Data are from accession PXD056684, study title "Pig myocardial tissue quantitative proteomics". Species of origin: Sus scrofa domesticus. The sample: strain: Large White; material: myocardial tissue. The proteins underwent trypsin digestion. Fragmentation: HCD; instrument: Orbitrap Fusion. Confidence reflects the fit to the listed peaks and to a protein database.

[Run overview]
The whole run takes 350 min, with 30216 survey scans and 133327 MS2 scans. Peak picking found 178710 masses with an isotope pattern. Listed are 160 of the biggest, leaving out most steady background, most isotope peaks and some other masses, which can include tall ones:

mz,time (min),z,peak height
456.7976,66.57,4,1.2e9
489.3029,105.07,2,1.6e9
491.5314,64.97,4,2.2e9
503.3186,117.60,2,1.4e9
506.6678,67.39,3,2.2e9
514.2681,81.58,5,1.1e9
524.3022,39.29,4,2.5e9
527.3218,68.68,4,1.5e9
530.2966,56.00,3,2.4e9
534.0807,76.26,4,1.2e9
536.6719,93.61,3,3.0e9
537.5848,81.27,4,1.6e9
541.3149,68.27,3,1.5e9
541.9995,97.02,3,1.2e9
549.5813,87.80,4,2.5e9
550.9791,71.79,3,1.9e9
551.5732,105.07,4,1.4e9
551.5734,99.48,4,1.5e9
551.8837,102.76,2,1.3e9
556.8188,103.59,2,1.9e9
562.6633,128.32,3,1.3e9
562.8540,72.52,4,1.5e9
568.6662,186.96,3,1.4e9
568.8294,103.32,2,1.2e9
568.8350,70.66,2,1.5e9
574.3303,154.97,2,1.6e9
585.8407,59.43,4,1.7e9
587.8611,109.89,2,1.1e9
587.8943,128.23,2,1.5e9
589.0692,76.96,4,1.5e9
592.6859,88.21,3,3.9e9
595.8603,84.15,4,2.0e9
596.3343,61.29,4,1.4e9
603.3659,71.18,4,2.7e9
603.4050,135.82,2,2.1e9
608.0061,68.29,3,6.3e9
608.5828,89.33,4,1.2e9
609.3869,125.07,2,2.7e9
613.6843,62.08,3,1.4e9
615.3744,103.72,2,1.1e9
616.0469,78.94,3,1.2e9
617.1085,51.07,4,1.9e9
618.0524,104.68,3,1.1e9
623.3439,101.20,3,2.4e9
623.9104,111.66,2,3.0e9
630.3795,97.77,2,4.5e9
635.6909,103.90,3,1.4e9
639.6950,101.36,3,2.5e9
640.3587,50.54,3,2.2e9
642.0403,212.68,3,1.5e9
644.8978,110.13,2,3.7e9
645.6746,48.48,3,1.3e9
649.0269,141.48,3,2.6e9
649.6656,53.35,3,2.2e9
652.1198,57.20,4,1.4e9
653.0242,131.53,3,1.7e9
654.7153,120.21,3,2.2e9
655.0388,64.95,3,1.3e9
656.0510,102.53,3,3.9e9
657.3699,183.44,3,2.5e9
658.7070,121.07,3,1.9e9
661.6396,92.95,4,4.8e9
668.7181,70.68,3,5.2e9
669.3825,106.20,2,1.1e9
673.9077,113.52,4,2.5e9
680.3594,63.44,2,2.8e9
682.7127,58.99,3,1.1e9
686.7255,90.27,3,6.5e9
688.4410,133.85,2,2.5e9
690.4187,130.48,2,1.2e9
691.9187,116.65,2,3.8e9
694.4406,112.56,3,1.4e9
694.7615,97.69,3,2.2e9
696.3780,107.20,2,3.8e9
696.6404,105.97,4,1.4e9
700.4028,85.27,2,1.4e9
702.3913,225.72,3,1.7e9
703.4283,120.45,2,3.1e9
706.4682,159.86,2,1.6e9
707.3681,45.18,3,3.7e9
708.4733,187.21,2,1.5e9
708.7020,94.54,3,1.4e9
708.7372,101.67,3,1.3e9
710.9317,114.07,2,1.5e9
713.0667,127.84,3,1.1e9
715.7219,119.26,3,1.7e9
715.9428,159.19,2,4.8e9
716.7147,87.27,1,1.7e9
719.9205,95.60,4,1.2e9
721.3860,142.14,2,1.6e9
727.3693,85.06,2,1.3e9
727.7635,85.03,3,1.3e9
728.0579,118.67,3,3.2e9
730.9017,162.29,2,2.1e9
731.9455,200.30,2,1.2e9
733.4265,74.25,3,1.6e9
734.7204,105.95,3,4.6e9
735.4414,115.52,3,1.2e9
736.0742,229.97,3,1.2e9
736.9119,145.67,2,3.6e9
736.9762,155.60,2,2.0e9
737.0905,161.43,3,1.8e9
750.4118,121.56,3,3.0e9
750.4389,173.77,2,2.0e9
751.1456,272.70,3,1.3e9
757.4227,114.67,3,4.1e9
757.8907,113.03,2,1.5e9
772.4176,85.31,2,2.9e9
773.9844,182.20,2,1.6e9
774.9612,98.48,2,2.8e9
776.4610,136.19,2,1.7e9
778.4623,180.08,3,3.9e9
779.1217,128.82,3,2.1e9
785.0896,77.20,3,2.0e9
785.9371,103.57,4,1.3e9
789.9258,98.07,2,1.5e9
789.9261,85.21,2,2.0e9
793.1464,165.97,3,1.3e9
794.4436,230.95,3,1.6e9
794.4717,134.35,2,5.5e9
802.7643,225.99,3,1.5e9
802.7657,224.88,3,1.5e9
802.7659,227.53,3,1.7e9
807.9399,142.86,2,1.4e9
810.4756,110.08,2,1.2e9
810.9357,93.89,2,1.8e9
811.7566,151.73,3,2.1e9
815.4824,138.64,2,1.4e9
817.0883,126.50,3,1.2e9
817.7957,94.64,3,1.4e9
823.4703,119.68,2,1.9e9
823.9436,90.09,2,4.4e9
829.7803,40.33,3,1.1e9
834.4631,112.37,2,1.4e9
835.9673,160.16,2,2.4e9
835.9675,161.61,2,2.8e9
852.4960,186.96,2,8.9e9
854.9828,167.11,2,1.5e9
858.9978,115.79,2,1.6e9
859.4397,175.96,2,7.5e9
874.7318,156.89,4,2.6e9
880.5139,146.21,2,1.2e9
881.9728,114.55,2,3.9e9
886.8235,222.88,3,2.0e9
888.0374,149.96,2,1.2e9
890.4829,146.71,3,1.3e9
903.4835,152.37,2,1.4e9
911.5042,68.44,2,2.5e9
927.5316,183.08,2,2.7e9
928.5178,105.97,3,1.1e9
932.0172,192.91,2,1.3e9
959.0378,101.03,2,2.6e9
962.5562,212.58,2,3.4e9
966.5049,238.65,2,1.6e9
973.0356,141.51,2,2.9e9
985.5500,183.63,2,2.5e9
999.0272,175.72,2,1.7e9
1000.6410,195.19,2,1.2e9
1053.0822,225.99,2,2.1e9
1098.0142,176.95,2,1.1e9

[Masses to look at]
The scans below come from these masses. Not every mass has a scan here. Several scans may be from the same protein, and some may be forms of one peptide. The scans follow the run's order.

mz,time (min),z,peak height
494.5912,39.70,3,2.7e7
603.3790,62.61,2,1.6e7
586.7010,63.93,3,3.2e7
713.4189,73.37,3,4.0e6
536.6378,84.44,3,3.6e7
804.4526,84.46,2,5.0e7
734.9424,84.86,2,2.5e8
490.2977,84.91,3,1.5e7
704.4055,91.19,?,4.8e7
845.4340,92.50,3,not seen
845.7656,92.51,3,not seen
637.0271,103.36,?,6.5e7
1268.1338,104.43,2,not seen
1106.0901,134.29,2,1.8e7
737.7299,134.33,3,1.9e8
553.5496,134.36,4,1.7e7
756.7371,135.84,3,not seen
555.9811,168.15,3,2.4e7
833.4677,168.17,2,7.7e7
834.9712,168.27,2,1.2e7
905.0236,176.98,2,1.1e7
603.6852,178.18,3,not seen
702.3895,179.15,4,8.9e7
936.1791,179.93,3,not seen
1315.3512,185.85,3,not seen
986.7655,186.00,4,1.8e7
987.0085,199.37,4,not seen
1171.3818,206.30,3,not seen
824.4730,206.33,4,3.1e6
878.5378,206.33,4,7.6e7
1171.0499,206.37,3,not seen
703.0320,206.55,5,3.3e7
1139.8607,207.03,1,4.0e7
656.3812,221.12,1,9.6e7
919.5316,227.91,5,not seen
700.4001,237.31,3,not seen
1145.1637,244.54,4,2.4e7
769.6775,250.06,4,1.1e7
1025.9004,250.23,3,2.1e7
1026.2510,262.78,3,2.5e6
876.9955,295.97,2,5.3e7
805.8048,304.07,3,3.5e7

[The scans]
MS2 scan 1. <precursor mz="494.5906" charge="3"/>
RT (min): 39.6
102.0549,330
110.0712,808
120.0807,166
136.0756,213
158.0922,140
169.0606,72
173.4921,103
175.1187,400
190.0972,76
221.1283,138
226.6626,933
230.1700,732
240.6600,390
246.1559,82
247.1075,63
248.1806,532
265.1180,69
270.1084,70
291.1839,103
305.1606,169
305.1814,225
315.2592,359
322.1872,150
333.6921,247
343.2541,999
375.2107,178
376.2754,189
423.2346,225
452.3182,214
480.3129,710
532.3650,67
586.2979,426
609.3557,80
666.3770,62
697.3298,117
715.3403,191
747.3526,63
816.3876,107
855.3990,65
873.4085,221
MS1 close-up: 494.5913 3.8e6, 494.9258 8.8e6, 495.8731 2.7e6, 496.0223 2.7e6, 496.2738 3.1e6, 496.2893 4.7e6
What each peak is: y1+ +R 175.12, y2+ +F 322.19, y3+ +T 423.23, y4+ +Y 586.30, y5+ +E 715.34, y6+ +T 816.39, y7+ +G 873.41, b1+ +[TMT6plex]-L 343.25, b2+ +H 480.31, b2++ 240.66, b3+ +E 609.36, b3++ 305.18, b4+ +G 666.38, b4++ 333.69, y1-NH3+ 158.09, y2-NH3+ 305.16, y5-H2O+ 697.33, y7-H2O+ 855.40, b5-H2O++ 375.21, a1+ 315.26, a2+ 452.32, int(YT-H2O) 247.11, int(YT) 265.12, Imm-E 102.05, Imm-H 110.07, Imm-F 120.08, Imm-Y 136.08, intact tag 230.17
Hits: {"[TMT6plex]-LHEGTEYTFR": 0.99}

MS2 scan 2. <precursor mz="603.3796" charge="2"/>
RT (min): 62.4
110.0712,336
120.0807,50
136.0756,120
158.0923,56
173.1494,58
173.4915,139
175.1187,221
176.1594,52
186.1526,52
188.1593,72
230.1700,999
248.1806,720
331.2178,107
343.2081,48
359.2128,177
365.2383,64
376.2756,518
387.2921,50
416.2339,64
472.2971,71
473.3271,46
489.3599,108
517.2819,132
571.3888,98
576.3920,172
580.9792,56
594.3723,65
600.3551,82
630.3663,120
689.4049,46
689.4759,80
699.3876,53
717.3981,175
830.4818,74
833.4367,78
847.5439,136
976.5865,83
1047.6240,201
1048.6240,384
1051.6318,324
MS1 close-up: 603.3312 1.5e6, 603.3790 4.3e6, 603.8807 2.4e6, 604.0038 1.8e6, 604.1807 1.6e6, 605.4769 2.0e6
What each peak is: y1+ +K[TMT6plex] 376.28, y2+ +I 489.36, y3+ +S 576.39, y4+ +L 689.48, y6+ +GT 847.54, b1+ +[TMT6plex]-E 359.21, b2+ +G 416.23, b3+ +T 517.28, b4+ +L 630.37, b5+ +S 717.40, b6+ +I 830.48, b5-H2O+ 699.39, a1+ 331.22, a5+ 689.40, p-H2O++ 594.37, intact tag 230.17
Hits: {"[TMT6plex]-EGTLSIK[TMT6plex]": 0.90}

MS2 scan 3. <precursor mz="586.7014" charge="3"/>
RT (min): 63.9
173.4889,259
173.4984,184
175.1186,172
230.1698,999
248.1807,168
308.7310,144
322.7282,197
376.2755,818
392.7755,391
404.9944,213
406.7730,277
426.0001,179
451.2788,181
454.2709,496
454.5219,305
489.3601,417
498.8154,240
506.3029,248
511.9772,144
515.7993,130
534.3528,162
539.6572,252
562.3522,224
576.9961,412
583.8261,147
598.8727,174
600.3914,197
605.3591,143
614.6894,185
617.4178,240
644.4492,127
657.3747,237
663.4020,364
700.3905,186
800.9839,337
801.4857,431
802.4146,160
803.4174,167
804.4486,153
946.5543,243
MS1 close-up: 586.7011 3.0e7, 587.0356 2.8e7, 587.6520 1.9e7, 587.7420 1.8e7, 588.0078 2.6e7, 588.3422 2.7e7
What each peak is: y1+ +K[TMT6plex] 376.28, y2+ +W 562.35, y3+ +T 663.40, y6+ +PSV 946.55, b2+ +[TMT6plex]-GK[TMT6plex] 644.45, b2++ 322.73, b4++ +PA 406.77, b6++ +PS 498.82, b8++ +VT 598.87, intact tag 230.17
Hits: {"[TMT6plex]-GK[TMT6plex]PAPSVTWK[TMT6plex]": 0.99}

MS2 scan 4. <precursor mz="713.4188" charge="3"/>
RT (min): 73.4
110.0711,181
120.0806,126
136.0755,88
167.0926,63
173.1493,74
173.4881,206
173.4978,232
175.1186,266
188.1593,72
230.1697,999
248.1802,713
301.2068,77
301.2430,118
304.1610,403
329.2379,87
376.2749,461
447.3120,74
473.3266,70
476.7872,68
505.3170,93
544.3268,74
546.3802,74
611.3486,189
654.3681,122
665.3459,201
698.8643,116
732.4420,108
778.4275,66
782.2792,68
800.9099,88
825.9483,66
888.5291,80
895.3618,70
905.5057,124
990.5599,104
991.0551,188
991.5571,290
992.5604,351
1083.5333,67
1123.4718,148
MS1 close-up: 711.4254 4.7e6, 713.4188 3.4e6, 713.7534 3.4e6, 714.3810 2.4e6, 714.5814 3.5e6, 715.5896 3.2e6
What each peak is: y1+ +K[TMT6plex] 376.27, y3+ +GL 546.38, y5+ +GE 732.44, y7+ +GV 888.53, y13++ 905.51, b1+ +[TMT6plex]-V 329.24, b6++ 544.33, b8++ +YG 654.37, a1+ 301.24, Imm-Y 136.08, intact tag 230.17
Hits: {"[TMT6plex]-VSAENK[TMT6plex]YGVGEGLK[TMT6plex]": 0.99}

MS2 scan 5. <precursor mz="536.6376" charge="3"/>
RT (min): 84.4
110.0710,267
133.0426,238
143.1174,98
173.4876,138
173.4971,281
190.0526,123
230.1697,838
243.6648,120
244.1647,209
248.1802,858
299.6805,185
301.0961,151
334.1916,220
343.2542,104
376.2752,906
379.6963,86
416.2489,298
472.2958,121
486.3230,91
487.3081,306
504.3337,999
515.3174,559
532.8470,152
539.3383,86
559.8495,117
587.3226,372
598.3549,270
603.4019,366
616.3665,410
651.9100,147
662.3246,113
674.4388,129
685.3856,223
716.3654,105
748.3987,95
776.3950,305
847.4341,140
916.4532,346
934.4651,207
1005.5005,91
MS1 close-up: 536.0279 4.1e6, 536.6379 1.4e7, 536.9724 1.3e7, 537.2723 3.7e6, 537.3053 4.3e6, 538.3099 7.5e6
What each peak is: y1+ +K[TMT6plex] 376.28, y2+ +Q 504.33, y3+ +V 603.40, y4+ +A 674.44, b1+ +[TMT6plex]-W 416.25, b2+ +V 515.32, b3+ +T 616.37, b4+ +C[Carbamidomethyl] 776.40, b5+ +A 847.43, b6+ +S 934.47, b7+ +A 1005.50, y2-H2O+ 486.32, y2-NH3+ 487.31, b3-H2O+ 598.35, b6-H2O+ 916.45, a4+ 748.40, Imm-C(cam) 133.04, intact tag 230.17
Hits: {"[TMT6plex]-WVTC[Carbamidomethyl]ASAVQK[TMT6plex]": 0.99}

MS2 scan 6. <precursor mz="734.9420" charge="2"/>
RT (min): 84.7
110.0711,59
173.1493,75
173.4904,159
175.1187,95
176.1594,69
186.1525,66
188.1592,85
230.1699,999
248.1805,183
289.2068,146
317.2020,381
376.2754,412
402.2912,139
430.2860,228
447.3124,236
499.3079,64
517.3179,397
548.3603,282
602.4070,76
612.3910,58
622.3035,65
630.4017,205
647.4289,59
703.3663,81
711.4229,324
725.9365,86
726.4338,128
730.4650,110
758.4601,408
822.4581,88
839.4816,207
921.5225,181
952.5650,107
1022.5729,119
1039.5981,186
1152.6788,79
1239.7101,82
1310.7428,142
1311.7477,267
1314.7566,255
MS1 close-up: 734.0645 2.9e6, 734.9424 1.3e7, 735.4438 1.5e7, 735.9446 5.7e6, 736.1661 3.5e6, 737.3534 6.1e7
What each peak is: y1+ +K[TMT6plex] 376.28, y2+ +A 447.31, y3+ +T 548.36, y4+ +Y 711.42, y5+ +Q 839.48, y6+ +L 952.57, y7+ +S 1039.60, y8+ +L 1152.68, b1+ +[TMT6plex]-S 317.20, b2+ +L 430.29, b3+ +S 517.32, b4+ +L 630.40, b5+ +Q 758.46, b6+ +Y 921.52, b7+ +T 1022.57, y5-NH3+ 822.46, b3-H2O+ 499.31, b4-H2O+ 612.39, a1+ 289.21, a2+ 402.29, a4+ 602.41, a5+ 730.47, p-H2O++ 725.94, p-NH3++ 726.43, intact tag 230.17
Hits: {"[TMT6plex]-SLSLQYTAK[TMT6plex]": 0.99}

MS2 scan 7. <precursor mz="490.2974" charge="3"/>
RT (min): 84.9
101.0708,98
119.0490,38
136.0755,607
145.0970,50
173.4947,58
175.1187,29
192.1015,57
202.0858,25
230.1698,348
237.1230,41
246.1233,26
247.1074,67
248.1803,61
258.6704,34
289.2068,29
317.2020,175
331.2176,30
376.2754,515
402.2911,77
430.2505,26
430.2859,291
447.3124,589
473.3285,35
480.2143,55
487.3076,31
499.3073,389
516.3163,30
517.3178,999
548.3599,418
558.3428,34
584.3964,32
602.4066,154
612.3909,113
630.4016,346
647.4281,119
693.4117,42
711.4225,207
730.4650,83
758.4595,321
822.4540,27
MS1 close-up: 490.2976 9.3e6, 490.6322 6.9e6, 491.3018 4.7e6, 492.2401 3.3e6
The same neutral mass as scan 6, in a different charge state and at about the same time. The peaks in common include that scan's b2+, b3+, b4+, b5+, y1+, y2+, y3+ and y4+.
What each peak is: y1+ +K[TMT6plex] 376.28, y2+ +A 447.31, y3+ +T 548.36, y4+ +Y 711.42, b1+ +[TMT6plex]-S 317.20, b2+ +L 430.29, b3+ +S 517.32, b4+ +L 630.40, b5+ +Q 758.46, y4-H2O+ 693.41, y5-NH3+ 822.45, b3-H2O+ 499.31, b4-H2O+ 612.39, a1+ 289.21, a2+ 402.29, a4+ 602.41, a5+ 730.47, Imm-Q 101.07, Imm-Y 136.08, intact tag 230.17
Hits: {"[TMT6plex]-SLSLQYTAK[TMT6plex]": 0.99}

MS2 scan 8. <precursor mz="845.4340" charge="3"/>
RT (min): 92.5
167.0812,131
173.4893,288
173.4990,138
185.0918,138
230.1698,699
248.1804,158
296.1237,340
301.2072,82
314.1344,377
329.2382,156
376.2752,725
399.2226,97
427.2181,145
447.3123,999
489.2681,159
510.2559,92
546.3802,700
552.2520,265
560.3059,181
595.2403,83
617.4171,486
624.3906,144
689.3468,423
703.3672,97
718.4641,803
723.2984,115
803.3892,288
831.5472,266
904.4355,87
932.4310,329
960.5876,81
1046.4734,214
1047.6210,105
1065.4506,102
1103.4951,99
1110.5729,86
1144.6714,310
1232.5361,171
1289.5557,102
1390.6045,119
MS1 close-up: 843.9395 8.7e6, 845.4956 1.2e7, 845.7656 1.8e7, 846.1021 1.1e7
What each peak is: y1+ +K[TMT6plex] 376.28, y2+ +A 447.31, y3+ +V 546.38, y4+ +A 617.42, y5+ +T 718.46, y6+ +I 831.55, y7+ +E 960.59, y8+ +S 1047.62, y9+ +P 1144.67, b1+ +[TMT6plex]-V 329.24, b2+ +C[Carbamidomethyl] 489.27, b3+ +A 560.31, b4+ +E 689.35, b5+ +N 803.39, b6+ +E 932.43, b7+ +N 1046.47, b8+ +G 1103.50, b9+ +E 1232.54, b10+ +G 1289.56, b11+ +T 1390.60, a6+ 904.44, int(PS-H2O) 167.08, int(PS) 185.09, int(PSE-H2O) 296.12, int(PSE) 314.13, int(PSEI) 427.22, intact tag 230.17
Hits: {"[TMT6plex]-VC[Carbamidomethyl]AENENGEGTPSEITAVAK[TMT6plex]": 0.99}

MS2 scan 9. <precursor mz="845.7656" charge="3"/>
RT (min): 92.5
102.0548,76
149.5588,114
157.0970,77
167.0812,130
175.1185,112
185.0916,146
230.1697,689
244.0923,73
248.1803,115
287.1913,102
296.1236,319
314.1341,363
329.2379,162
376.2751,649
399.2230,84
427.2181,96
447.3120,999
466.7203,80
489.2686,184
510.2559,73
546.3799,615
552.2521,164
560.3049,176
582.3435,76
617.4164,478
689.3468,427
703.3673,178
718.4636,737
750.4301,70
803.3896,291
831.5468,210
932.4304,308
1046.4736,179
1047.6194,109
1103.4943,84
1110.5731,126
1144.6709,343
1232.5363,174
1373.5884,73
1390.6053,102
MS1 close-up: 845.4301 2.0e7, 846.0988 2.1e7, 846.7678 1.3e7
What each peak is: y1+ +K[TMT6plex] 376.28, y2+ +A 447.31, y3+ +V 546.38, y4+ +A 617.42, y5+ +T 718.46, y6+ +I 831.55, y8+ +SE 1047.62, y9+ +P 1144.67, b1+ +[TMT6plex]-V 329.24, b2+ +C[Carbamidomethyl] 489.27, b3+ +A 560.30, b4+ +E 689.35, b5+ +N 803.39, b6+ +E 932.43, b7+ +N 1046.47, b8+ +G 1103.49, b9+ +E 1232.54, b11+ +GT 1390.61, b11-NH3+ 1373.59, int(PS-CO) 157.10, int(PS-H2O) 167.08, int(PS) 185.09, int(EN) 244.09, int(PSE-H2O) 296.12, int(PSE) 314.13, int(PSEI) 427.22, Imm-E 102.05, intact tag 230.17
Hits: {"[TMT6plex]-VC[Carbamidomethyl]AENENGEGTPSEITAVAK[TMT6plex] at M+1": 0.99}

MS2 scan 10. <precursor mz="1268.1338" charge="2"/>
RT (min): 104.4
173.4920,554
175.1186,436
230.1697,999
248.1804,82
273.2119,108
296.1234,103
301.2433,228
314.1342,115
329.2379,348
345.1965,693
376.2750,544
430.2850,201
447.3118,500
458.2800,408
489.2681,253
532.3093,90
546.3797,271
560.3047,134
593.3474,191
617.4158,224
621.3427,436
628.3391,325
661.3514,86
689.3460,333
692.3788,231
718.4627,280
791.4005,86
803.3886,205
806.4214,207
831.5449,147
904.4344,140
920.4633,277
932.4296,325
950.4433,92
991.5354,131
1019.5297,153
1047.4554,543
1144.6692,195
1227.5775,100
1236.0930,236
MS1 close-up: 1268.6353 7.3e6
Against scan 8, this peptide measures about 0.97 Da heavier. Recurring here: scan 8's b6+, y1+, y2+, y3+, y4+, y5+, y6+ and y9+. Shifted by that mass: that scan's b7+ to 1047.46.
What each peak is: y1+ +K[TMT6plex] 376.28, y2+ +A 447.31, y3+ +V 546.38, y4+ +A 617.42, y5+ +T 718.46, y6+ +I 831.54, y9+ +PSE 1144.67, b1+ +[TMT6plex]-V 329.24, b2+ +C[Carbamidomethyl] 489.27, b3+ +A 560.30, b4+ +E 689.35, b5+ +N 803.39, b6+ +E 932.43, b7+ +N[Deamidated] 1047.46, y2-NH3+ 430.29, a1+ 301.24, a3+ 532.31, a4+ 661.35, a6+ 904.43, int(PSE-H2O) 296.12, int(PSE) 314.13, intact tag 230.17
Hits: {"[TMT6plex]-VC[Carbamidomethyl]AENEN[Deamidated]GEGTPSEITAVAK[TMT6plex]": 0.99}

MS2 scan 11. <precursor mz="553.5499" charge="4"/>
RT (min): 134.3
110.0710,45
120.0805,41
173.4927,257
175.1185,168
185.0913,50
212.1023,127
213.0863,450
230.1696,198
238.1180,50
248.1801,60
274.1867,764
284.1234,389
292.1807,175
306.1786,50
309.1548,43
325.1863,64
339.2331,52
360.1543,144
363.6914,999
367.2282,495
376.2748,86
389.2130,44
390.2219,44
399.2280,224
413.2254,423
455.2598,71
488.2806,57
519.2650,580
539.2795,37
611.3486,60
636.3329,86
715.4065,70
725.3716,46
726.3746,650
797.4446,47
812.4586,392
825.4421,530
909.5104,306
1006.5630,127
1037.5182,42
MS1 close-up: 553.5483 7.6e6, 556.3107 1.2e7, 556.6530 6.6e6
What each peak is: y1+ +R 175.12, y2+ +V 274.19, y3+ +D 389.21, y4+ +V 488.28, y6+ +NI 715.41, y7+ +P 812.46, y8+ +P 909.51, y8++ 455.26, y9+ +P 1006.56, b1+ +[TMT6plex]-H 367.23, b3+ +PF 611.35, b3++ 306.18, b4+ +D 726.37, b4++ 363.69, b5+ +V 825.44, b5++ 413.23, b7+ +PD 1037.52, b7++ 519.27, y5-H2O++ 292.18, y12-H2O++ 636.33, a1+ 339.23, a5+ 797.44, int(PD-CO) 185.09, int(PN) 212.10, int(PD) 213.09, int(PDA) 284.12, int(PPN) 309.15, int(PNI) 325.19, int(PFD) 360.15, int(PNIVD) 539.28, Imm-H 110.07, Imm-F 120.08, intact tag 230.17
Hits: {"[TMT6plex]-HPFDVPDAPPPPNIVDVR": 0.99}

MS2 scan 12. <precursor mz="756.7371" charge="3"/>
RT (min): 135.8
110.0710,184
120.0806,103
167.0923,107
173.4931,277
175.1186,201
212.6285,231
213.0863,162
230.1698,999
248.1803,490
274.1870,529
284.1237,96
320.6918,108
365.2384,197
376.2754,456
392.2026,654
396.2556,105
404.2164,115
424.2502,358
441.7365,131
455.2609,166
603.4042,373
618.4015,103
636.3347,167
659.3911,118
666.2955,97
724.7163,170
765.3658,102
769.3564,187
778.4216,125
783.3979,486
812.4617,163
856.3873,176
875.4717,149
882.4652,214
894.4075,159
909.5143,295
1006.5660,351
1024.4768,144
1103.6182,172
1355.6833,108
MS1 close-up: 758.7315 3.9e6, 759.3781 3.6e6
Relative to scan 11, the neutral mass is about 57.02 Da heavier. The peaks in common include that scan's y1+, y2+, y7+, y8+, y8++ and y9+. Moved by the same mass, divided by the ion's charge: that scan's b1+ to 424.25, b4+ to 783.40, b4++ to 392.20, b5+ to 882.47, b5++ to 441.74.
What each peak is: y1+ +R 175.12, y2+ +V 274.19, y7+ 812.46, y8+ +P 909.51, y8++ 455.26, y9+ +P 1006.57, y10+ +P 1103.62, b1+ +[TMT6plex]-H[Carbamidomethyl] 424.25, b1++ 212.63, b4+ +PFD 783.40, b4++ 392.20, b5+ +V 882.47, b5++ 441.74, y12-H2O++ 636.33, a1+ 396.26, int(PD) 213.09, int(PDA) 284.12, Imm-H 110.07, Imm-F 120.08, intact tag 230.17
Hits: {"[TMT6plex]-H[Carbamidomethyl]PFDVPDAPPPPNIVDVR": 0.90}

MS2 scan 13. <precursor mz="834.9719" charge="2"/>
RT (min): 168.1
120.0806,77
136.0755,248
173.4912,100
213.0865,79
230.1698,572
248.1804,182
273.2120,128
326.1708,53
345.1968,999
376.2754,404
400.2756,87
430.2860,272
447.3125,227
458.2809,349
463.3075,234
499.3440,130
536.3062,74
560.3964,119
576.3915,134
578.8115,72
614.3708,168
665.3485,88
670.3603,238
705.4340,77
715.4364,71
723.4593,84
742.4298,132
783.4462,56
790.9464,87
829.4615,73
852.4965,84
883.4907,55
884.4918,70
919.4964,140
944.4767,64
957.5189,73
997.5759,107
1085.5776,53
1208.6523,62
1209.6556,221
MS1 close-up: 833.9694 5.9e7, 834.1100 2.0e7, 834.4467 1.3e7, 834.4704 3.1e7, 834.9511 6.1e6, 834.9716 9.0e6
What each peak is: y1+ +K[TMT6plex] 376.28, y2+ +A 447.31, y3+ +L 560.40, y4+ +Y 723.46, y5+ +C[Carbamidomethyl] 883.49, y8+ +PDL 1208.65, b1+ +[TMT6plex]-D 345.20, b2+ +I 458.28, b4+ +PD 670.36, b5+ +L 783.45, a2+ 430.29, int(PD) 213.09, int(IPD) 326.17, Imm-Y 136.08, intact tag 230.17, y5+ isotope 884.49, y8+ isotope 1209.66
Hits: {"[TMT6plex]-DIPDLC[Carbamidomethyl]YLAK[TMT6plex] at M+3": 0.99}

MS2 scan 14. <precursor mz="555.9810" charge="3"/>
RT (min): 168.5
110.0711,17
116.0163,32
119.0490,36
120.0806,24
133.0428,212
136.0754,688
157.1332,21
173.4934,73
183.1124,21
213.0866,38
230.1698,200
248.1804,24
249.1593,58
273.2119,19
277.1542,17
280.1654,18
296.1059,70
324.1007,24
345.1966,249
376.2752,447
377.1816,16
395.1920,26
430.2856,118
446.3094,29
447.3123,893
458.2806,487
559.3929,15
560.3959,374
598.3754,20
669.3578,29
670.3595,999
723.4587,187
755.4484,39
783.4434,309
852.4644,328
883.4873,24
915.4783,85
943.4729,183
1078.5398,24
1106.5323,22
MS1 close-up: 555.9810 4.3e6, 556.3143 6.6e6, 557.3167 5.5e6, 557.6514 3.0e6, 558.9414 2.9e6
What each peak is: y1+ +K[TMT6plex] 376.28, y2+ +A 447.31, y3+ +L 560.40, y4+ +Y 723.46, y5+ +C[Carbamidomethyl] 883.49, b1+ +[TMT6plex]-D 345.20, b2+ +I 458.28, b4+ +PD 670.36, b5+ +L 783.44, b6+ +C[Carbamidomethyl] 943.47, b7+ +Y 1106.53, a2+ 430.29, a5+ 755.45, a6+ 915.48, a7+ 1078.54, int(PD) 213.09, int(YL-CO) 249.16, int(YL) 277.15, int(C[Carbamidomethyl]Y-CO) 296.11, int(C[Carbamidomethyl]Y) 324.10, Imm-C(cam) 133.04, Imm-Y 136.08, intact tag 230.17
Hits: {"[TMT6plex]-DIPDLC[Carbamidomethyl]YLAK[TMT6plex]": 0.99}

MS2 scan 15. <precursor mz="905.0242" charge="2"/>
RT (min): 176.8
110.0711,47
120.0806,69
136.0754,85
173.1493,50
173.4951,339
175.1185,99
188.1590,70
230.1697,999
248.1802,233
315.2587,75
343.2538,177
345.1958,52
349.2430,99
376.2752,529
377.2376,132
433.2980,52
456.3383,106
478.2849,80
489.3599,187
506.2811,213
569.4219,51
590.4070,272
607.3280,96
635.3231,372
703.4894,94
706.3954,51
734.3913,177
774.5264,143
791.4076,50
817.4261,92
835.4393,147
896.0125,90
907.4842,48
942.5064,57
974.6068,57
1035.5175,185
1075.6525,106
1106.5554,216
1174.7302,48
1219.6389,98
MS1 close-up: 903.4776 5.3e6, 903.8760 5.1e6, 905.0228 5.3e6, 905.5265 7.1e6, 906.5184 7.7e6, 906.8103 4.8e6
What each peak is: y1+ +K[TMT6plex] 376.28, y2+ +L 489.36, y3+ +T 590.41, y4+ +I 703.49, y5+ +A 774.53, y7+ +AE 974.61, y8+ +T 1075.65, y9+ +V 1174.73, b1+ +[TMT6plex]-F 377.24, b2+ +E 506.28, b3+ +E 635.32, b4+ +V 734.39, b5+ +T 835.44, b7+ +AE 1035.52, b8+ +A 1106.56, b9+ +I 1219.64, b5-H2O+ 817.43, a1+ 349.24, a2+ 478.28, a3+ 607.33, a4+ 706.40, p-H2O++ 896.01, Imm-F 120.08, intact tag 230.17
Hits: {"[TMT6plex]-FEEVTAEAITLK[TMT6plex]": 0.99}

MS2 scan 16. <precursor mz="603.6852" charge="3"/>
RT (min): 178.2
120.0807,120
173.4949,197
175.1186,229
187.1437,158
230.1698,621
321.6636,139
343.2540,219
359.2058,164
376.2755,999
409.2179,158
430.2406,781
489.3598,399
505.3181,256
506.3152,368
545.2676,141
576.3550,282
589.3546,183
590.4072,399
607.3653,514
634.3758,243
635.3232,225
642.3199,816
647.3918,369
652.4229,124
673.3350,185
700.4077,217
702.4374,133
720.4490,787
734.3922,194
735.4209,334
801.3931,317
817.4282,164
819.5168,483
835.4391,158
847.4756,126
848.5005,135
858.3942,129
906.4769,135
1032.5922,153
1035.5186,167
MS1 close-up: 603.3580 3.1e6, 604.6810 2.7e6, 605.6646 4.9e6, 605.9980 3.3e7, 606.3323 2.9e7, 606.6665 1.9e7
The same neutral mass as scan 15, at another charge. Recurring here: that scan's b3+, b4+, b5+, b7+, y1+, y2+ and y3+.
What each peak is: y1+ +K[TMT6plex] 376.28, y2+ +L 489.36, y3+ +T 590.41, b3+ +[TMT6plex]-FEE 635.32, b4+ +V 734.39, b5+ +T 835.44, b6+ +A 906.48, b7+ +E 1035.52, b5-H2O+ 817.43, Imm-F 120.08, intact tag 230.17
Hits: {"[TMT6plex]-FEEVTAEAITLK[TMT6plex]": 0.99}

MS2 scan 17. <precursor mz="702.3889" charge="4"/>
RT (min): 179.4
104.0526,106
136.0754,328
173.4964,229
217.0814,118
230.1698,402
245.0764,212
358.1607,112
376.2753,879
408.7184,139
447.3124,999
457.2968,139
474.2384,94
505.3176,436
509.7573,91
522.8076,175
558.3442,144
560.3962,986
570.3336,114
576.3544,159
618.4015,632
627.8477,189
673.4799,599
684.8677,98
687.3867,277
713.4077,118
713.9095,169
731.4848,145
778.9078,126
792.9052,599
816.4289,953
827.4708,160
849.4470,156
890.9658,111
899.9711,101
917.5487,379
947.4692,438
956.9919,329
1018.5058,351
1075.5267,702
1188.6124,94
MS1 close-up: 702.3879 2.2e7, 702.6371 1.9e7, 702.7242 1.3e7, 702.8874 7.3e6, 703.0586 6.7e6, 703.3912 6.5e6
What each peak is: y1+ +K[TMT6plex] 376.28, y2+ +E 505.32, y3+ +L 618.40, y4+ +I 731.48, b7++ 627.85, b9++ +GG 684.87, b11++ +SE 792.91, b12++ +I 849.45, b13++ +T 899.97, b14++ +N 956.99, b13-H2O++ 890.97, Imm-Y 136.08, intact tag 230.17
Hits: {"[TMT6plex]-WGPPK[TMT6plex]DDGGSEITNYILEK[TMT6plex]": 0.99}

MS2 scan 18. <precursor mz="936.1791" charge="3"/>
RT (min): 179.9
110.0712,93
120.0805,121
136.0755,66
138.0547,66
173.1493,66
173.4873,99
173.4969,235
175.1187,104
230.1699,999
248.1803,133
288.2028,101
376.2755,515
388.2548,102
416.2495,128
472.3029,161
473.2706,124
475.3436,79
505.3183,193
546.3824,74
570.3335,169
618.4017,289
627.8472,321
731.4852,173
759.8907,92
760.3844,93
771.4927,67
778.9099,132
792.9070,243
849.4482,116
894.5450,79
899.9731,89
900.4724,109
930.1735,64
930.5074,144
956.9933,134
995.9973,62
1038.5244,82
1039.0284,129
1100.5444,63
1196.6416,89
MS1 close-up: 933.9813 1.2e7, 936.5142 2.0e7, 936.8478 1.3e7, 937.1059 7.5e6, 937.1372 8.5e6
Same neutral mass as scan 17, at another charge. Shared peaks include scan 17's b11++, b12++, b13++, b14++, y1+, y2+, y3+ and y4+.
What each peak is: y1+ +K[TMT6plex] 376.28, y2+ +E 505.32, y3+ +L 618.40, y4+ +I 731.49, y5+ +Y 894.55, b1+ +[TMT6plex]-W 416.25, b2+ +G 473.27, b7++ 627.85, b11++ 792.91, b12++ +I 849.45, b13++ +T 899.97, b14++ +N 956.99, b15++ +Y 1038.52, a1+ 388.25, p-H2O+++ 930.17, p-NH3+++ 930.51, Imm-Y 136.08, intact tag 230.17, b13++ isotope 900.47, b15++ isotope 1039.03
Hits: {"[TMT6plex]-WGPPK[TMT6plex]DDGGSEITNYILEK[TMT6plex]": 0.99}

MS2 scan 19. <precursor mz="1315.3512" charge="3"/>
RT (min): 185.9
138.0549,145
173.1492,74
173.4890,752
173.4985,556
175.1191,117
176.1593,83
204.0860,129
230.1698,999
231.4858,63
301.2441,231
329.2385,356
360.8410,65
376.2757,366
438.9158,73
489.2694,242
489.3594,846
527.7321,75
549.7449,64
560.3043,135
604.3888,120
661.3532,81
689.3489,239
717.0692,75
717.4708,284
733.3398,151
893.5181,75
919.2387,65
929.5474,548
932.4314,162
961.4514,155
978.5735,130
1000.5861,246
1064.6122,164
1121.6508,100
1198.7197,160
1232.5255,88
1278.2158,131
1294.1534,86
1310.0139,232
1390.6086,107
Compared with scan 8, this peptide measures about 1409.75 Da heavier. The peaks in common include scan 8's b1+, b2+, b3+, b4+, b6+, b9+, b11+ and y1+.
What each peak is: y1+ +K[TMT6plex] 376.28, y2+ +L 489.36, y3+ +D 604.39, y4+ +L 717.47, y6+ +PD 929.55, y7+ +A 1000.59, y9+ +VV 1198.72, y12++ +K[TMT6plex]DD 893.52, y14++ +VA 978.57, y16++ +TA 1064.61, b1+ +[TMT6plex]-V 329.24, b2+ +C[Carbamidomethyl] 489.27, b3+ +A 560.30, b4+ +E 689.35, b6+ +NE 932.43, b9+ +NGE 1232.53, b11+ +GT 1390.61, a1+ 301.24, a4+ 661.35, intact tag 230.17
Hits: {"[TMT6plex]-VC[Carbamidomethyl]AENENGEGTPSEITAVAK[TMT6plex]DDVVAPDLDLK[TMT6plex]": 0.99}

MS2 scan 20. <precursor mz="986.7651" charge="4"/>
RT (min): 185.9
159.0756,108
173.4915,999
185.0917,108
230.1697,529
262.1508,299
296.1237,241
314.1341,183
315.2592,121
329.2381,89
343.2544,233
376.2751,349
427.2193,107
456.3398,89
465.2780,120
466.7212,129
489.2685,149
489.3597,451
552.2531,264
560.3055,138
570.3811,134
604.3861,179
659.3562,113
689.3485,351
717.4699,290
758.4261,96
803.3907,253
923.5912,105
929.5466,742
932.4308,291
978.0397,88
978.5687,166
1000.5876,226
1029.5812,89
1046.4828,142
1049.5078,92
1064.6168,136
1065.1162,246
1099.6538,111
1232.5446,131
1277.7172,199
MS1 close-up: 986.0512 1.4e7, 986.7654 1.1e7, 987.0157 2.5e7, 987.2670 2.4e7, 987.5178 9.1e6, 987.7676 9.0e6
The same neutral mass as scan 19, at another charge and at about the same time. Shared peaks include scan 19's y1+, y2+, y3+, y4+, y6+, y7+, y14++ and y16++.
What each peak is: y1+ +K[TMT6plex] 376.28, y2+ +L 489.36, y3+ +D 604.39, y4+ +L 717.47, y6+ +PD 929.55, y6++ 465.28, y7+ +A 1000.59, y8+ +V 1099.65, y14++ 978.57, y16++ +TA 1064.62, y20++ 1277.72, b1+ +[TMT6plex]-V 329.24, b2+ +C[Carbamidomethyl] 489.27, b3+ +A 560.31, b4+ +E 689.35, b5+ +N 803.39, b6+ +E 932.43, b7+ +N 1046.48, b9+ +GE 1232.54, int(GT) 159.08, int(PS) 185.09, int(PSE-H2O) 296.12, int(PSE) 314.13, int(PSEI) 427.22, int(AK[TMT6plex]DD) 659.36, intact tag 230.17, y16++ isotope 1065.12
Hits: {"[TMT6plex]-VC[Carbamidomethyl]AENENGEGTPSEITAVAK[TMT6plex]DDVVAPDLDLK[TMT6plex]": 0.99}

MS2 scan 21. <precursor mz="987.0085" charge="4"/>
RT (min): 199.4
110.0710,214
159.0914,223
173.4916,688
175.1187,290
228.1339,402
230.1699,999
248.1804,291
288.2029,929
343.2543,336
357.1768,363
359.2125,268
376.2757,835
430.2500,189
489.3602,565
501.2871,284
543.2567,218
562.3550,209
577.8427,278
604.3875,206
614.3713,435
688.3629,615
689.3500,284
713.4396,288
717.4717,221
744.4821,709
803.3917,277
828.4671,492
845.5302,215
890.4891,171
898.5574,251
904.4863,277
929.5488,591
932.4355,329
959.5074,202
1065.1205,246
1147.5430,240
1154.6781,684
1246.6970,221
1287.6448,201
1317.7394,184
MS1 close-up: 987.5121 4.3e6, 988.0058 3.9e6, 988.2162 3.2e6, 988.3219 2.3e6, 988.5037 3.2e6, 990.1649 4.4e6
Compared with scan 19, the neutral mass is about 0.97 Da heavier. Shared peaks include scan 19's b4+, b6+, y1+, y2+, y3+, y4+ and y6+.
What each peak is: y1+ +K[TMT6plex] 376.28, y2+ +L 489.36, y3+ +D 604.39, y4+ +L 717.47, y6+ +PD 929.55, b4+ 689.35, b5+ +N 803.39, b6+ +E 932.44, intact tag 230.17
Hits: {"[TMT6plex]-VC[Carbamidomethyl]AENEN[Deamidated]GEGTPSEITAVAK[TMT6plex]DDVVAPDLDLK[TMT6plex]": 0.50, "something unlisted": 0.50}

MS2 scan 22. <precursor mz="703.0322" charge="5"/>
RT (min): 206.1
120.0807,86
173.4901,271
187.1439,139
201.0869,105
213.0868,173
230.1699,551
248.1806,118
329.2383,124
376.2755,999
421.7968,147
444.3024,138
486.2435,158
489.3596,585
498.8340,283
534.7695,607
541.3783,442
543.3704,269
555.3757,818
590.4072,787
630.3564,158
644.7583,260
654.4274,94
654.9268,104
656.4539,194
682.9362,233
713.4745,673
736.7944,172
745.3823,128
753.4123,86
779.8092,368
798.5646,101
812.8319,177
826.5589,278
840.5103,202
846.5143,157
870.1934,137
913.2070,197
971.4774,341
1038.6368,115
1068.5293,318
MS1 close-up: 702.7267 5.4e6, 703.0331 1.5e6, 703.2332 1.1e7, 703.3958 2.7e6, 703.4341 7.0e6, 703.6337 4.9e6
Against scan 15, this peptide measures about 1702.09 Da heavier. The peaks in common include scan 15's y1+, y2+ and y3+.
What each peak is: y1+ +K[TMT6plex] 376.28, y2+ +L 489.36, y3+ +T 590.41, b1+ +[TMT6plex]-V 329.24, b4++ +VGK[TMT6plex] 421.80, b6++ +PG 498.83, b7++ +I 555.38, b9++ +PT 654.43, b10++ +G 682.94, b13+++ +PIK[TMT6plex] 644.76, b15+++ +FE 736.79, b16+++ +E 779.81, b17+++ +V 812.83, b18+++ +T 846.51, b19+++ +A 870.19, b20+++ +E 913.21, int(AE) 201.09, Imm-F 120.08, intact tag 230.17, b9++ isotope 654.93
Hits: {"[TMT6plex]-VVGK[TMT6plex]PGIPTGPIK[TMT6plex]FEEVTAEAITLK[TMT6plex]": 0.99}
Another precursor seems to contribute: [TMT6plex]-LTVLGLPDPPEDAEVVGR, 3+, precursor 702.73. Ions: b2+ 444.30, b3+ 543.37, y6+ 630.36, b4+ 656.45, b5+ 713.47, y7+ 745.38, b6+ 826.56, y9+ 971.48, b8+ 1038.64, y10+ 1068.53

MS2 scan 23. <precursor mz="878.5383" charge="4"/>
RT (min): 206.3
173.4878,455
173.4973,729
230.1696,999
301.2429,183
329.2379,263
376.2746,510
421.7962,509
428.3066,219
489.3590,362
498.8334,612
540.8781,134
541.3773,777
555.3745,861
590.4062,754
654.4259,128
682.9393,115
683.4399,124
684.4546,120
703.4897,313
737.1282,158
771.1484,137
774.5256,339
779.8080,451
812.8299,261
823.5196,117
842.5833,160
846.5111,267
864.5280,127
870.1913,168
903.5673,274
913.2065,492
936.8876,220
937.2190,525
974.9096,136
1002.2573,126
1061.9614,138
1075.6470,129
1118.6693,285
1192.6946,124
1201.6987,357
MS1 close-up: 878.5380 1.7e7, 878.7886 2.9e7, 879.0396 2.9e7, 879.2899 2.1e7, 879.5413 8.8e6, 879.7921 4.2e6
Same neutral mass as scan 22, in a different charge state and at about the same time. The peaks in common include scan 22's b16+++, b17+++, b18+++, b19+++, b20+++, y1+, y2+ and y3+.
What each peak is: y1+ +K[TMT6plex] 376.27, y2+ +L 489.36, y3+ +T 590.41, y4+ +I 703.49, y5+ +A 774.53, y6+ +E 903.57, y8+ +TA 1075.65, y18++ 1201.70, b1+ +[TMT6plex]-V 329.24, b2+ +V 428.31, b4+ +GK[TMT6plex] 842.58, b4++ 421.80, b6++ +PG 498.83, b7++ +I 555.37, b9++ +PT 654.43, b10++ +G 682.94, b16+++ 779.81, b17+++ +V 812.83, b18+++ +T 846.51, b19+++ +A 870.19, b20+++ +E 913.21, b21+++ +A 936.89, y18-H2O++ 1192.69, a1+ 301.24, int(PTGPIK[TMT6plex]) 823.52, intact tag 230.17, b10++ isotope 683.44, b21+++ isotope 937.22
Hits: {"[TMT6plex]-VVGK[TMT6plex]PGIPTGPIK[TMT6plex]FEEVTAEAITLK[TMT6plex]": 0.99}

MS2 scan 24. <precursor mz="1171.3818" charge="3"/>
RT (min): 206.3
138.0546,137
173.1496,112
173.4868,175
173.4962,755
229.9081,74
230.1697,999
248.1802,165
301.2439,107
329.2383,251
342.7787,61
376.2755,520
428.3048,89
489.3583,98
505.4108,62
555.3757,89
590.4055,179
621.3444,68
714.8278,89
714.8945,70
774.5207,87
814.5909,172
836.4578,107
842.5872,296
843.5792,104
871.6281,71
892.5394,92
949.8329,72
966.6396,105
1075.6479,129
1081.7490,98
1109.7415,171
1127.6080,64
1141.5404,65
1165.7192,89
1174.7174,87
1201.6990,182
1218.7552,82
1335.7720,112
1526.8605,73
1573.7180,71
What each peak is: y1+ +K[TMT6plex] 376.28, y2+ +L 489.36, y3+ +T 590.41, y5+ +AI 774.52, y8+ +TAE 1075.65, y9+ +V 1174.72, y18++ 1201.70, b1+ +[TMT6plex]-V 329.24, b2+ +V 428.30, b4+ +GK[TMT6plex] 842.59, b7+ +PGI 1109.74, b7++ 555.38, b13++ 966.64, b17++ 1218.76, a1+ 301.24, a4+ 814.59, a7+ 1081.75, intact tag 230.17
Hits: {"[TMT6plex]-VVGK[TMT6plex]PGIPTGPIK[TMT6plex]FEEVTAEAITLK[TMT6plex] at M+1": 0.90}

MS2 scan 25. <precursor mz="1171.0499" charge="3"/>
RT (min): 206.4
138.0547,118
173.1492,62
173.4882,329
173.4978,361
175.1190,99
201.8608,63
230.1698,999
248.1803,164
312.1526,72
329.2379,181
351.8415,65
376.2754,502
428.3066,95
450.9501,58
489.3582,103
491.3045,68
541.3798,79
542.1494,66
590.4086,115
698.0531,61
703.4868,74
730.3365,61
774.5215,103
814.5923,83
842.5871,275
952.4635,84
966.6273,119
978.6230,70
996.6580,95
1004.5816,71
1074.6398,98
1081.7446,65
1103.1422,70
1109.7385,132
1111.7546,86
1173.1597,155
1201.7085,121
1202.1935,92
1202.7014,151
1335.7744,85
Same neutral mass as scan 22, in a different charge state and at about the same time. Recurring here: that scan's b1+, y1+, y2+ and y3+.
What each peak is: y1+ +K[TMT6plex] 376.28, y2+ +L 489.36, y3+ +T 590.41, y4+ +I 703.49, y5+ +A 774.52, y18++ 1201.71, b1+ +[TMT6plex]-V 329.24, b2+ +V 428.31, b4+ +GK[TMT6plex] 842.59, b6+ +PG 996.66, b7+ +I 1109.74, b13++ 966.63, a4+ 814.59, a7+ 1081.74, intact tag 230.17
Hits: {"[TMT6plex]-VVGK[TMT6plex]PGIPTGPIK[TMT6plex]FEEVTAEAITLK[TMT6plex]": 0.90}

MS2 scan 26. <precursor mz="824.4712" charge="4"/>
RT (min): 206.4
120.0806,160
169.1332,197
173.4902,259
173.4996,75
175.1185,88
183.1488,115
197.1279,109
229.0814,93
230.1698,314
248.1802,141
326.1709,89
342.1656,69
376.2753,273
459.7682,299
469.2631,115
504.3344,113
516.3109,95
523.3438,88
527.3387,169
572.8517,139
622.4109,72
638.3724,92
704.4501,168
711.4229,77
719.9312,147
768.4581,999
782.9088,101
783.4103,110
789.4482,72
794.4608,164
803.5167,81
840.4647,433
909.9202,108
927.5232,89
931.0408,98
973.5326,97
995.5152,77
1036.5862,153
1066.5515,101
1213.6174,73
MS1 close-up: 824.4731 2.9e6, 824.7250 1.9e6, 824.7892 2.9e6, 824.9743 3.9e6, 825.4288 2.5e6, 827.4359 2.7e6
What each peak is: y1+ +R 175.12, y8+ 927.52, y11++ +PGK[TMT6plex] 719.93, y12++ +P 768.46, y15++ +PID 931.04, b3+ +[TMT6plex]-PSL 527.34, b5+ +PS 711.42, b6+ +E 840.46, b8+ +PV 1036.59, int(EPV) 326.17, intact tag 230.17
Hits: {"[TMT6plex]-PSLPSEPVVALDPIDPPGK[TMT6plex]PEVINVTR": 0.90}

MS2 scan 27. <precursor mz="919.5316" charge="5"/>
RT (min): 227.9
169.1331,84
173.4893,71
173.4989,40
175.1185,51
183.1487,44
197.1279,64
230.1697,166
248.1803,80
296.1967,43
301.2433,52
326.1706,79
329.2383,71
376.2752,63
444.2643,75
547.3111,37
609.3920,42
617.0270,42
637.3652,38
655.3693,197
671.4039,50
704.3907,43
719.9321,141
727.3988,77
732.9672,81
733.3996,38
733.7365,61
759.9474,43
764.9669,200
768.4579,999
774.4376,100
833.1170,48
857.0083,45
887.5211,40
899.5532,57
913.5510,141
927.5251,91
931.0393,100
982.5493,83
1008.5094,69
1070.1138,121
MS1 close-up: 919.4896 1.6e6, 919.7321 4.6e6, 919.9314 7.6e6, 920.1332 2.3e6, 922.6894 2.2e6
Compared with scan 26, the neutral mass is about 1298.77 Da heavier. The peaks in common include scan 26's y1+, y8+, y11++, y12++ and y15++.
What each peak is: y1+ +R 175.12, y8+ 927.53, y10++ +GK[TMT6plex] 671.40, y11++ +P 719.93, y12++ +P 768.46, y15++ +PID 931.04, b1+ +[TMT6plex]-V 329.24, b3+ +M[Oxidation]A 547.31, b5+ +IN 774.44, b6+ +L 887.52, b11++ 764.97, b13++ +PS 857.01, b14++ +L 913.55, b17++ +PSE 1070.11, y12-NH3++ 759.95, a1+ 301.24, int(PV-CO) 169.13, int(PV) 197.13, int(PVV) 296.20, int(EPV) 326.17, int(PPGK[TMT6plex]) 609.39, intact tag 230.17
Hits: {"[TMT6plex]-VM[Oxidation]AINLAGVGK[TMT6plex]PSLPSEPVVALDPIDPPGK[TMT6plex]PEVINVTR": 0.90}

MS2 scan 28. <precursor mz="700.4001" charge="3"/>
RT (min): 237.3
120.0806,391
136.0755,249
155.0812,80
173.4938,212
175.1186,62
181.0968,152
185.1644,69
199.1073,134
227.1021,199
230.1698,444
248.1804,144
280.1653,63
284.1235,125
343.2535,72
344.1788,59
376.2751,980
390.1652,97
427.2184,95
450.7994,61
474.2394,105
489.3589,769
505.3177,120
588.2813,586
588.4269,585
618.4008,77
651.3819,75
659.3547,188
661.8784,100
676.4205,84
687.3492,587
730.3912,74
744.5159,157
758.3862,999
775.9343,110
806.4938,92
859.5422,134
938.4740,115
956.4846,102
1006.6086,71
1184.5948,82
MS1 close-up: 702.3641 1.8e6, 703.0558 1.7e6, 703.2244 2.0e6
What each peak is: y1+ +K[TMT6plex] 376.28, b1+ +[TMT6plex]-I 343.25, b4+ +IGY 676.42, y4-H2O+ 730.39, int(LTE) 344.18, Imm-F 120.08, Imm-Y 136.08, intact tag 230.17
Hits: {"[TMT6plex]-IIGYVVDFLTEENK[TMT6plex] at M+1": 0.30, "something unlisted": 0.70}

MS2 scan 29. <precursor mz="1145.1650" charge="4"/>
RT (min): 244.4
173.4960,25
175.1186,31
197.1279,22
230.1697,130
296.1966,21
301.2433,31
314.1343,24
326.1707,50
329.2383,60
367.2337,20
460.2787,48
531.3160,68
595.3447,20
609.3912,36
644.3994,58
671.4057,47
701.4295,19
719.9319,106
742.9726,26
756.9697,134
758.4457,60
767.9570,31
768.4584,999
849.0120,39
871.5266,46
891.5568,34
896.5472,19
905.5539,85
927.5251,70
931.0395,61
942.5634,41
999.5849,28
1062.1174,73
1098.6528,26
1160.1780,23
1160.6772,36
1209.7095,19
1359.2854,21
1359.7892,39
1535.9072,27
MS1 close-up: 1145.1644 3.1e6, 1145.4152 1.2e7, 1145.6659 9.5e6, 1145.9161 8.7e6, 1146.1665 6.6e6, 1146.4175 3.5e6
Relative to scan 27, the neutral mass is about 15.99 Da lighter. Shared peaks include that scan's b1+, y1+, y8+, y10++, y11++, y12++ and y15++. Shifted by that mass, divided by the ion's charge: scan 27's b3+ to 531.32, b5+ to 758.45, b6+ to 871.53, b11++ to 756.97, b13++ to 849.01.
What each peak is: y1+ +R 175.12, y6+ 701.43, y8+ +PE 927.53, y10++ +GK[TMT6plex] 671.41, y11++ +P 719.93, y12+ +P 1535.91, y12++ 768.46, y15++ +PID 931.04, b1+ +[TMT6plex]-V 329.24, b2+ +M 460.28, b3+ +A 531.32, b4+ +I 644.40, b5+ +N 758.45, b6+ +L 871.53, b7+ +A 942.56, b8+ +G 999.58, b9+ +V 1098.65, b11++ +GK[TMT6plex] 756.97, b13++ +PS 849.01, b14++ +L 905.55, b17++ +PSE 1062.12, b19++ +PV 1160.18, b20++ +V 1209.71, b23++ +ALD 1359.29, b14-H2O++ 896.55, a1+ 301.24, int(PV) 197.13, int(PVV) 296.20, int(PSE) 314.13, int(EPV) 326.17, int(PVVA) 367.23, int(PVVALD) 595.34, int(PPGK[TMT6plex]) 609.39, intact tag 230.17, b19++ isotope 1160.68, b23++ isotope 1359.79
Hits: {"[TMT6plex]-VMAINLAGVGK[TMT6plex]PSLPSEPVVALDPIDPPGK[TMT6plex]PEVINVTR": 0.99}

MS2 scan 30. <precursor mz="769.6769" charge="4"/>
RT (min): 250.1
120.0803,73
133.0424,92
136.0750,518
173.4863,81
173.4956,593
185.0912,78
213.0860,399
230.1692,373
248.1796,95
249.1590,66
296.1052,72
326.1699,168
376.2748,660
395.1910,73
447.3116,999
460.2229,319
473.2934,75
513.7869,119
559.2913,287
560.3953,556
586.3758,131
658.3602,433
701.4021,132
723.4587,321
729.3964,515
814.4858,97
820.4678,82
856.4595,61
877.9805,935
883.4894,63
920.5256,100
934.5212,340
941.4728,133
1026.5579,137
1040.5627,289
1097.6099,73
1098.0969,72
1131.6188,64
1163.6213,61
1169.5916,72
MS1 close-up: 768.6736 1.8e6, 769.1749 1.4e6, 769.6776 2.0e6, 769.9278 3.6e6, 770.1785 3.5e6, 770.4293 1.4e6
Against scan 14, this peptide measures about 1409.76 Da heavier. Shared peaks include scan 14's y1+, y2+, y3+, y4+ and y5+.
What each peak is: y1+ +K[TMT6plex] 376.27, y2+ +A 447.31, y3+ +L 560.40, y4+ +Y 723.46, y5+ +C[Carbamidomethyl] 883.49, b2+ +[TMT6plex]-DD 460.22, b3+ +V 559.29, b4+ +V 658.36, b5+ +A 729.40, b7+ +PD 941.47, b9+ +LD 1169.59, b11++ +LK[TMT6plex] 820.47, b12++ +D 877.98, b13++ +I 934.52, b15++ +PD 1040.56, a5+ 701.40, int(PD-CO) 185.09, int(PD) 213.09, int(PDL) 326.17, int(K[TMT6plex]D) 473.29, int(DLK[TMT6plex]) 586.38, Imm-C(cam) 133.04, Imm-Y 136.08, intact tag 230.17
Hits: {"[TMT6plex]-DDVVAPDLDLK[TMT6plex]DIPDLC[Carbamidomethyl]YLAK[TMT6plex]": 0.99}

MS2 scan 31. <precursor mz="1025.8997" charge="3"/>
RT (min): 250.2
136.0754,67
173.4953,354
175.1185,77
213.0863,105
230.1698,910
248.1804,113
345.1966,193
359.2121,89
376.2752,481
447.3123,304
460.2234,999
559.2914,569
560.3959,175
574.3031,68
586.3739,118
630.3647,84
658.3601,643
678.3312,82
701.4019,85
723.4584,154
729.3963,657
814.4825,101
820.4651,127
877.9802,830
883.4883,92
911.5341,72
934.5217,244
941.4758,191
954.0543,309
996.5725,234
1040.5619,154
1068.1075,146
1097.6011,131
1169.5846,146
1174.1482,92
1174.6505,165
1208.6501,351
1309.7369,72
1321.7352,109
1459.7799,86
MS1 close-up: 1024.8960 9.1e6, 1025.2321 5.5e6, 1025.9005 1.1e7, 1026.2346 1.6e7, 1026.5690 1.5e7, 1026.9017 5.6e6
The same neutral mass as scan 30, in a different charge state and at about the same time. Recurring here: scan 30's b12++, b13++, b15++, y1+, y2+, y3+, y4+ and y5+.
What each peak is: y1+ +K[TMT6plex] 376.28, y2+ +A 447.31, y3+ +L 560.40, y4+ +Y 723.46, y5+ +C[Carbamidomethyl] 883.49, y6+ +L 996.57, y8+ +PD 1208.65, y9+ +I 1321.74, y12++ +LK[TMT6plex]D 954.05, y14++ +LD 1068.11, y16++ +PD 1174.15, b1+ +[TMT6plex]-D 345.20, b2+ +D 460.22, b3+ +V 559.29, b4+ +V 658.36, b5+ +A 729.40, b7+ +PD 941.48, b9+ +LD 1169.58, b11++ +LK[TMT6plex] 820.47, b12++ +D 877.98, b13++ +I 934.52, b15++ +PD 1040.56, a4+ 630.36, a5+ 701.40, int(PD) 213.09, int(DLK[TMT6plex]) 586.37, int(PDLDLK[TMT6plex]) 911.53, Imm-Y 136.08, intact tag 230.17, y16++ isotope 1174.65
Hits: {"[TMT6plex]-DDVVAPDLDLK[TMT6plex]DIPDLC[Carbamidomethyl]YLAK[TMT6plex]": 0.99}

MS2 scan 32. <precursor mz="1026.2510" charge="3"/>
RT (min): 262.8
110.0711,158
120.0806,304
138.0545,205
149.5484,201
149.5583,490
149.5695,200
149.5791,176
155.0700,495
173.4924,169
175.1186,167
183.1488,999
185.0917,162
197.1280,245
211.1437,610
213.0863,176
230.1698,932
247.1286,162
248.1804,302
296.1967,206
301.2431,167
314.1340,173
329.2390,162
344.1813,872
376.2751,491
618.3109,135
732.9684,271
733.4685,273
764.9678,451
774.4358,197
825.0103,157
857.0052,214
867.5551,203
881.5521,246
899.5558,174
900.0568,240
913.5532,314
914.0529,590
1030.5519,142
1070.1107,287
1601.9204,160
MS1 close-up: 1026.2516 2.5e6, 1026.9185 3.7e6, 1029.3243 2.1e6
Compared with scan 27, this peptide measures about 1516.89 Da lighter. Shared peaks include scan 27's b1+, b5+, b11++, b13++, b14++ and b17++.
What each peak is: y2+ +ID 247.13, y3+ +P 344.18, b1+ +[TMT6plex]-V 329.24, b5+ 774.44, b11++ 764.97, b13++ +PS 857.01, b14++ +L 913.55, b17++ +PSE 1070.11, a1+ 301.24, int(PVV) 296.20, int(PSE) 314.13, intact tag 230.17, b14++ isotope 914.05
Hits: {"[TMT6plex]-VM[Oxidation]AINLAGVGK[TMT6plex]PSLPSEPVVALDPID": 0.85, "something unlisted": 0.15}

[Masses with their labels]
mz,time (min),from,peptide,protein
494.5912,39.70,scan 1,[TMT6plex]-LHEGTEYTFR,Titin (A0A8D1CN76)
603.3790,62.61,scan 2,[TMT6plex]-EGTLSIK[TMT6plex],Titin (A0A8D1CN76)
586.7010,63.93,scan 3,[TMT6plex]-GK[TMT6plex]PAPSVTWK[TMT6plex],Titin (A0A8D1CN76)
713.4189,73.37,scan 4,[TMT6plex]-VSAENK[TMT6plex]YGVGEGLK[TMT6plex],Titin (A0A8D1CN76)
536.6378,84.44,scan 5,[TMT6plex]-WVTC[Carbamidomethyl]ASAVQK[TMT6plex],Titin (A0A8D1CN76)
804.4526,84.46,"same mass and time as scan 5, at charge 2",[TMT6plex]-WVTC[Carbamidomethyl]ASAVQK[TMT6plex],Titin (A0A8D1CN76)
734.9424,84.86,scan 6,[TMT6plex]-SLSLQYTAK[TMT6plex],Titin (A0A8D1CN76)
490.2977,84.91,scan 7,[TMT6plex]-SLSLQYTAK[TMT6plex],Titin (A0A8D1CN76)
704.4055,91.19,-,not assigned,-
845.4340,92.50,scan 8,[TMT6plex]-VC[Carbamidomethyl]AENENGEGTPSEITAVAK[TMT6plex],Titin (A0A8D1CN76)
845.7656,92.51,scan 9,[TMT6plex]-VC[Carbamidomethyl]AENENGEGTPSEITAVAK[TMT6plex] at M+1,Titin (A0A8D1CN76)
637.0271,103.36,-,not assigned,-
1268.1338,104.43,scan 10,[TMT6plex]-VC[Carbamidomethyl]AENEN[Deamidated]GEGTPSEITAVAK[TMT6plex],Titin (A0A8D1CN76)
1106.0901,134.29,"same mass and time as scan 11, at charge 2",[TMT6plex]-HPFDVPDAPPPPNIVDVR,Titin (A0A8D1CN76)
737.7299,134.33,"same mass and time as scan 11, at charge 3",[TMT6plex]-HPFDVPDAPPPPNIVDVR,Titin (A0A8D1CN76)
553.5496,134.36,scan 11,[TMT6plex]-HPFDVPDAPPPPNIVDVR,Titin (A0A8D1CN76)
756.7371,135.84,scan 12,[TMT6plex]-H[Carbamidomethyl]PFDVPDAPPPPNIVDVR,Titin (A0A8D1CN76)
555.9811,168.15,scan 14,[TMT6plex]-DIPDLC[Carbamidomethyl]YLAK[TMT6plex],Titin (A0A8D1CN76)
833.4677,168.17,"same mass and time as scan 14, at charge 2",[TMT6plex]-DIPDLC[Carbamidomethyl]YLAK[TMT6plex],Titin (A0A8D1CN76)
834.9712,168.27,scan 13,[TMT6plex]-DIPDLC[Carbamidomethyl]YLAK[TMT6plex] at M+3,Titin (A0A8D1CN76)
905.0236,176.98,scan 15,[TMT6plex]-FEEVTAEAITLK[TMT6plex],Titin (A0A8D1CN76)
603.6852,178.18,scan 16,[TMT6plex]-FEEVTAEAITLK[TMT6plex],Titin (A0A8D1CN76)
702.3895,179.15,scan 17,[TMT6plex]-WGPPK[TMT6plex]DDGGSEITNYILEK[TMT6plex],Titin (A0A8D1CN76)
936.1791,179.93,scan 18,[TMT6plex]-WGPPK[TMT6plex]DDGGSEITNYILEK[TMT6plex],Titin (A0A8D1CN76)
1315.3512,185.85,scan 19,[TMT6plex]-VC[Carbamidomethyl]AENENGEGTPSEITAVAK[TMT6plex]DDVVAPDLDLK[TMT6plex],Titin (A0A8D1CN76)
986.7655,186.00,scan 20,[TMT6plex]-VC[Carbamidomethyl]AENENGEGTPSEITAVAK[TMT6plex]DDVVAPDLDLK[TMT6plex],Titin (A0A8D1CN76)
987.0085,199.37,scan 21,[TMT6plex]-VC[Carbamidomethyl]AENEN[Deamidated]GEGTPSEITAVAK[TMT6plex]DDVVAPDLDLK[TMT6plex] (uncertain),"Titin (A0A8D1CN76), if the peptide is right"
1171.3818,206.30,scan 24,[TMT6plex]-VVGK[TMT6plex]PGIPTGPIK[TMT6plex]FEEVTAEAITLK[TMT6plex] at M+1,Titin (A0A8D1CN76)
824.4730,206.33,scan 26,[TMT6plex]-PSLPSEPVVALDPIDPPGK[TMT6plex]PEVINVTR,Titin (A0A8D1CN76)
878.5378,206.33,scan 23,[TMT6plex]-VVGK[TMT6plex]PGIPTGPIK[TMT6plex]FEEVTAEAITLK[TMT6plex],Titin (A0A8D1CN76)
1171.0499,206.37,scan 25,[TMT6plex]-VVGK[TMT6plex]PGIPTGPIK[TMT6plex]FEEVTAEAITLK[TMT6plex],Titin (A0A8D1CN76)
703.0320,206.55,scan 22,[TMT6plex]-VVGK[TMT6plex]PGIPTGPIK[TMT6plex]FEEVTAEAITLK[TMT6plex],Titin (A0A8D1CN76)
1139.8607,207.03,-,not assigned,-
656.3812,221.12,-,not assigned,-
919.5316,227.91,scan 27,[TMT6plex]-VM[Oxidation]AINLAGVGK[TMT6plex]PSLPSEPVVALDPIDPPGK[TMT6plex]PEVINVTR,Titin (A0A8D1CN76)
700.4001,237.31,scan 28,[TMT6plex]-IIGYVVDFLTEENK[TMT6plex] at M+1 (only a guess),"Titin (A0A8D1CN76), if the peptide is right"
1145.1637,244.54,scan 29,[TMT6plex]-VMAINLAGVGK[TMT6plex]PSLPSEPVVALDPIDPPGK[TMT6plex]PEVINVTR,Titin (A0A8D1CN76)
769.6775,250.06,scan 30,[TMT6plex]-DDVVAPDLDLK[TMT6plex]DIPDLC[Carbamidomethyl]YLAK[TMT6plex],Titin (A0A8D1CN76)
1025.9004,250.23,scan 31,[TMT6plex]-DDVVAPDLDLK[TMT6plex]DIPDLC[Carbamidomethyl]YLAK[TMT6plex],Titin (A0A8D1CN76)
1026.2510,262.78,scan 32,[TMT6plex]-VM[Oxidation]AINLAGVGK[TMT6plex]PSLPSEPVVALDPID,Titin (A0A8D1CN76)
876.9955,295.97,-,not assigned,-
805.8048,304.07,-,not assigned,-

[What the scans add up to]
- Scans 1, 2, 3, 4, 5, 6, 7, 8, 9, 10, 11, 12, 13, 14, 15, 16, 17, 18, 19, 20, 22, 23, 24, 25, 26, 27, 29, 30, 31 and 32: 17 peptides of Titin (A0A8D1CN76). These scans cover residues 13532-13540, 13552-13592, 13605-13614, 13662-13712, 13720-13729, 13737-13760, 13768-13785 and 13847-13884 of its 27023 residues. Scans 21 and 28 may belong here too.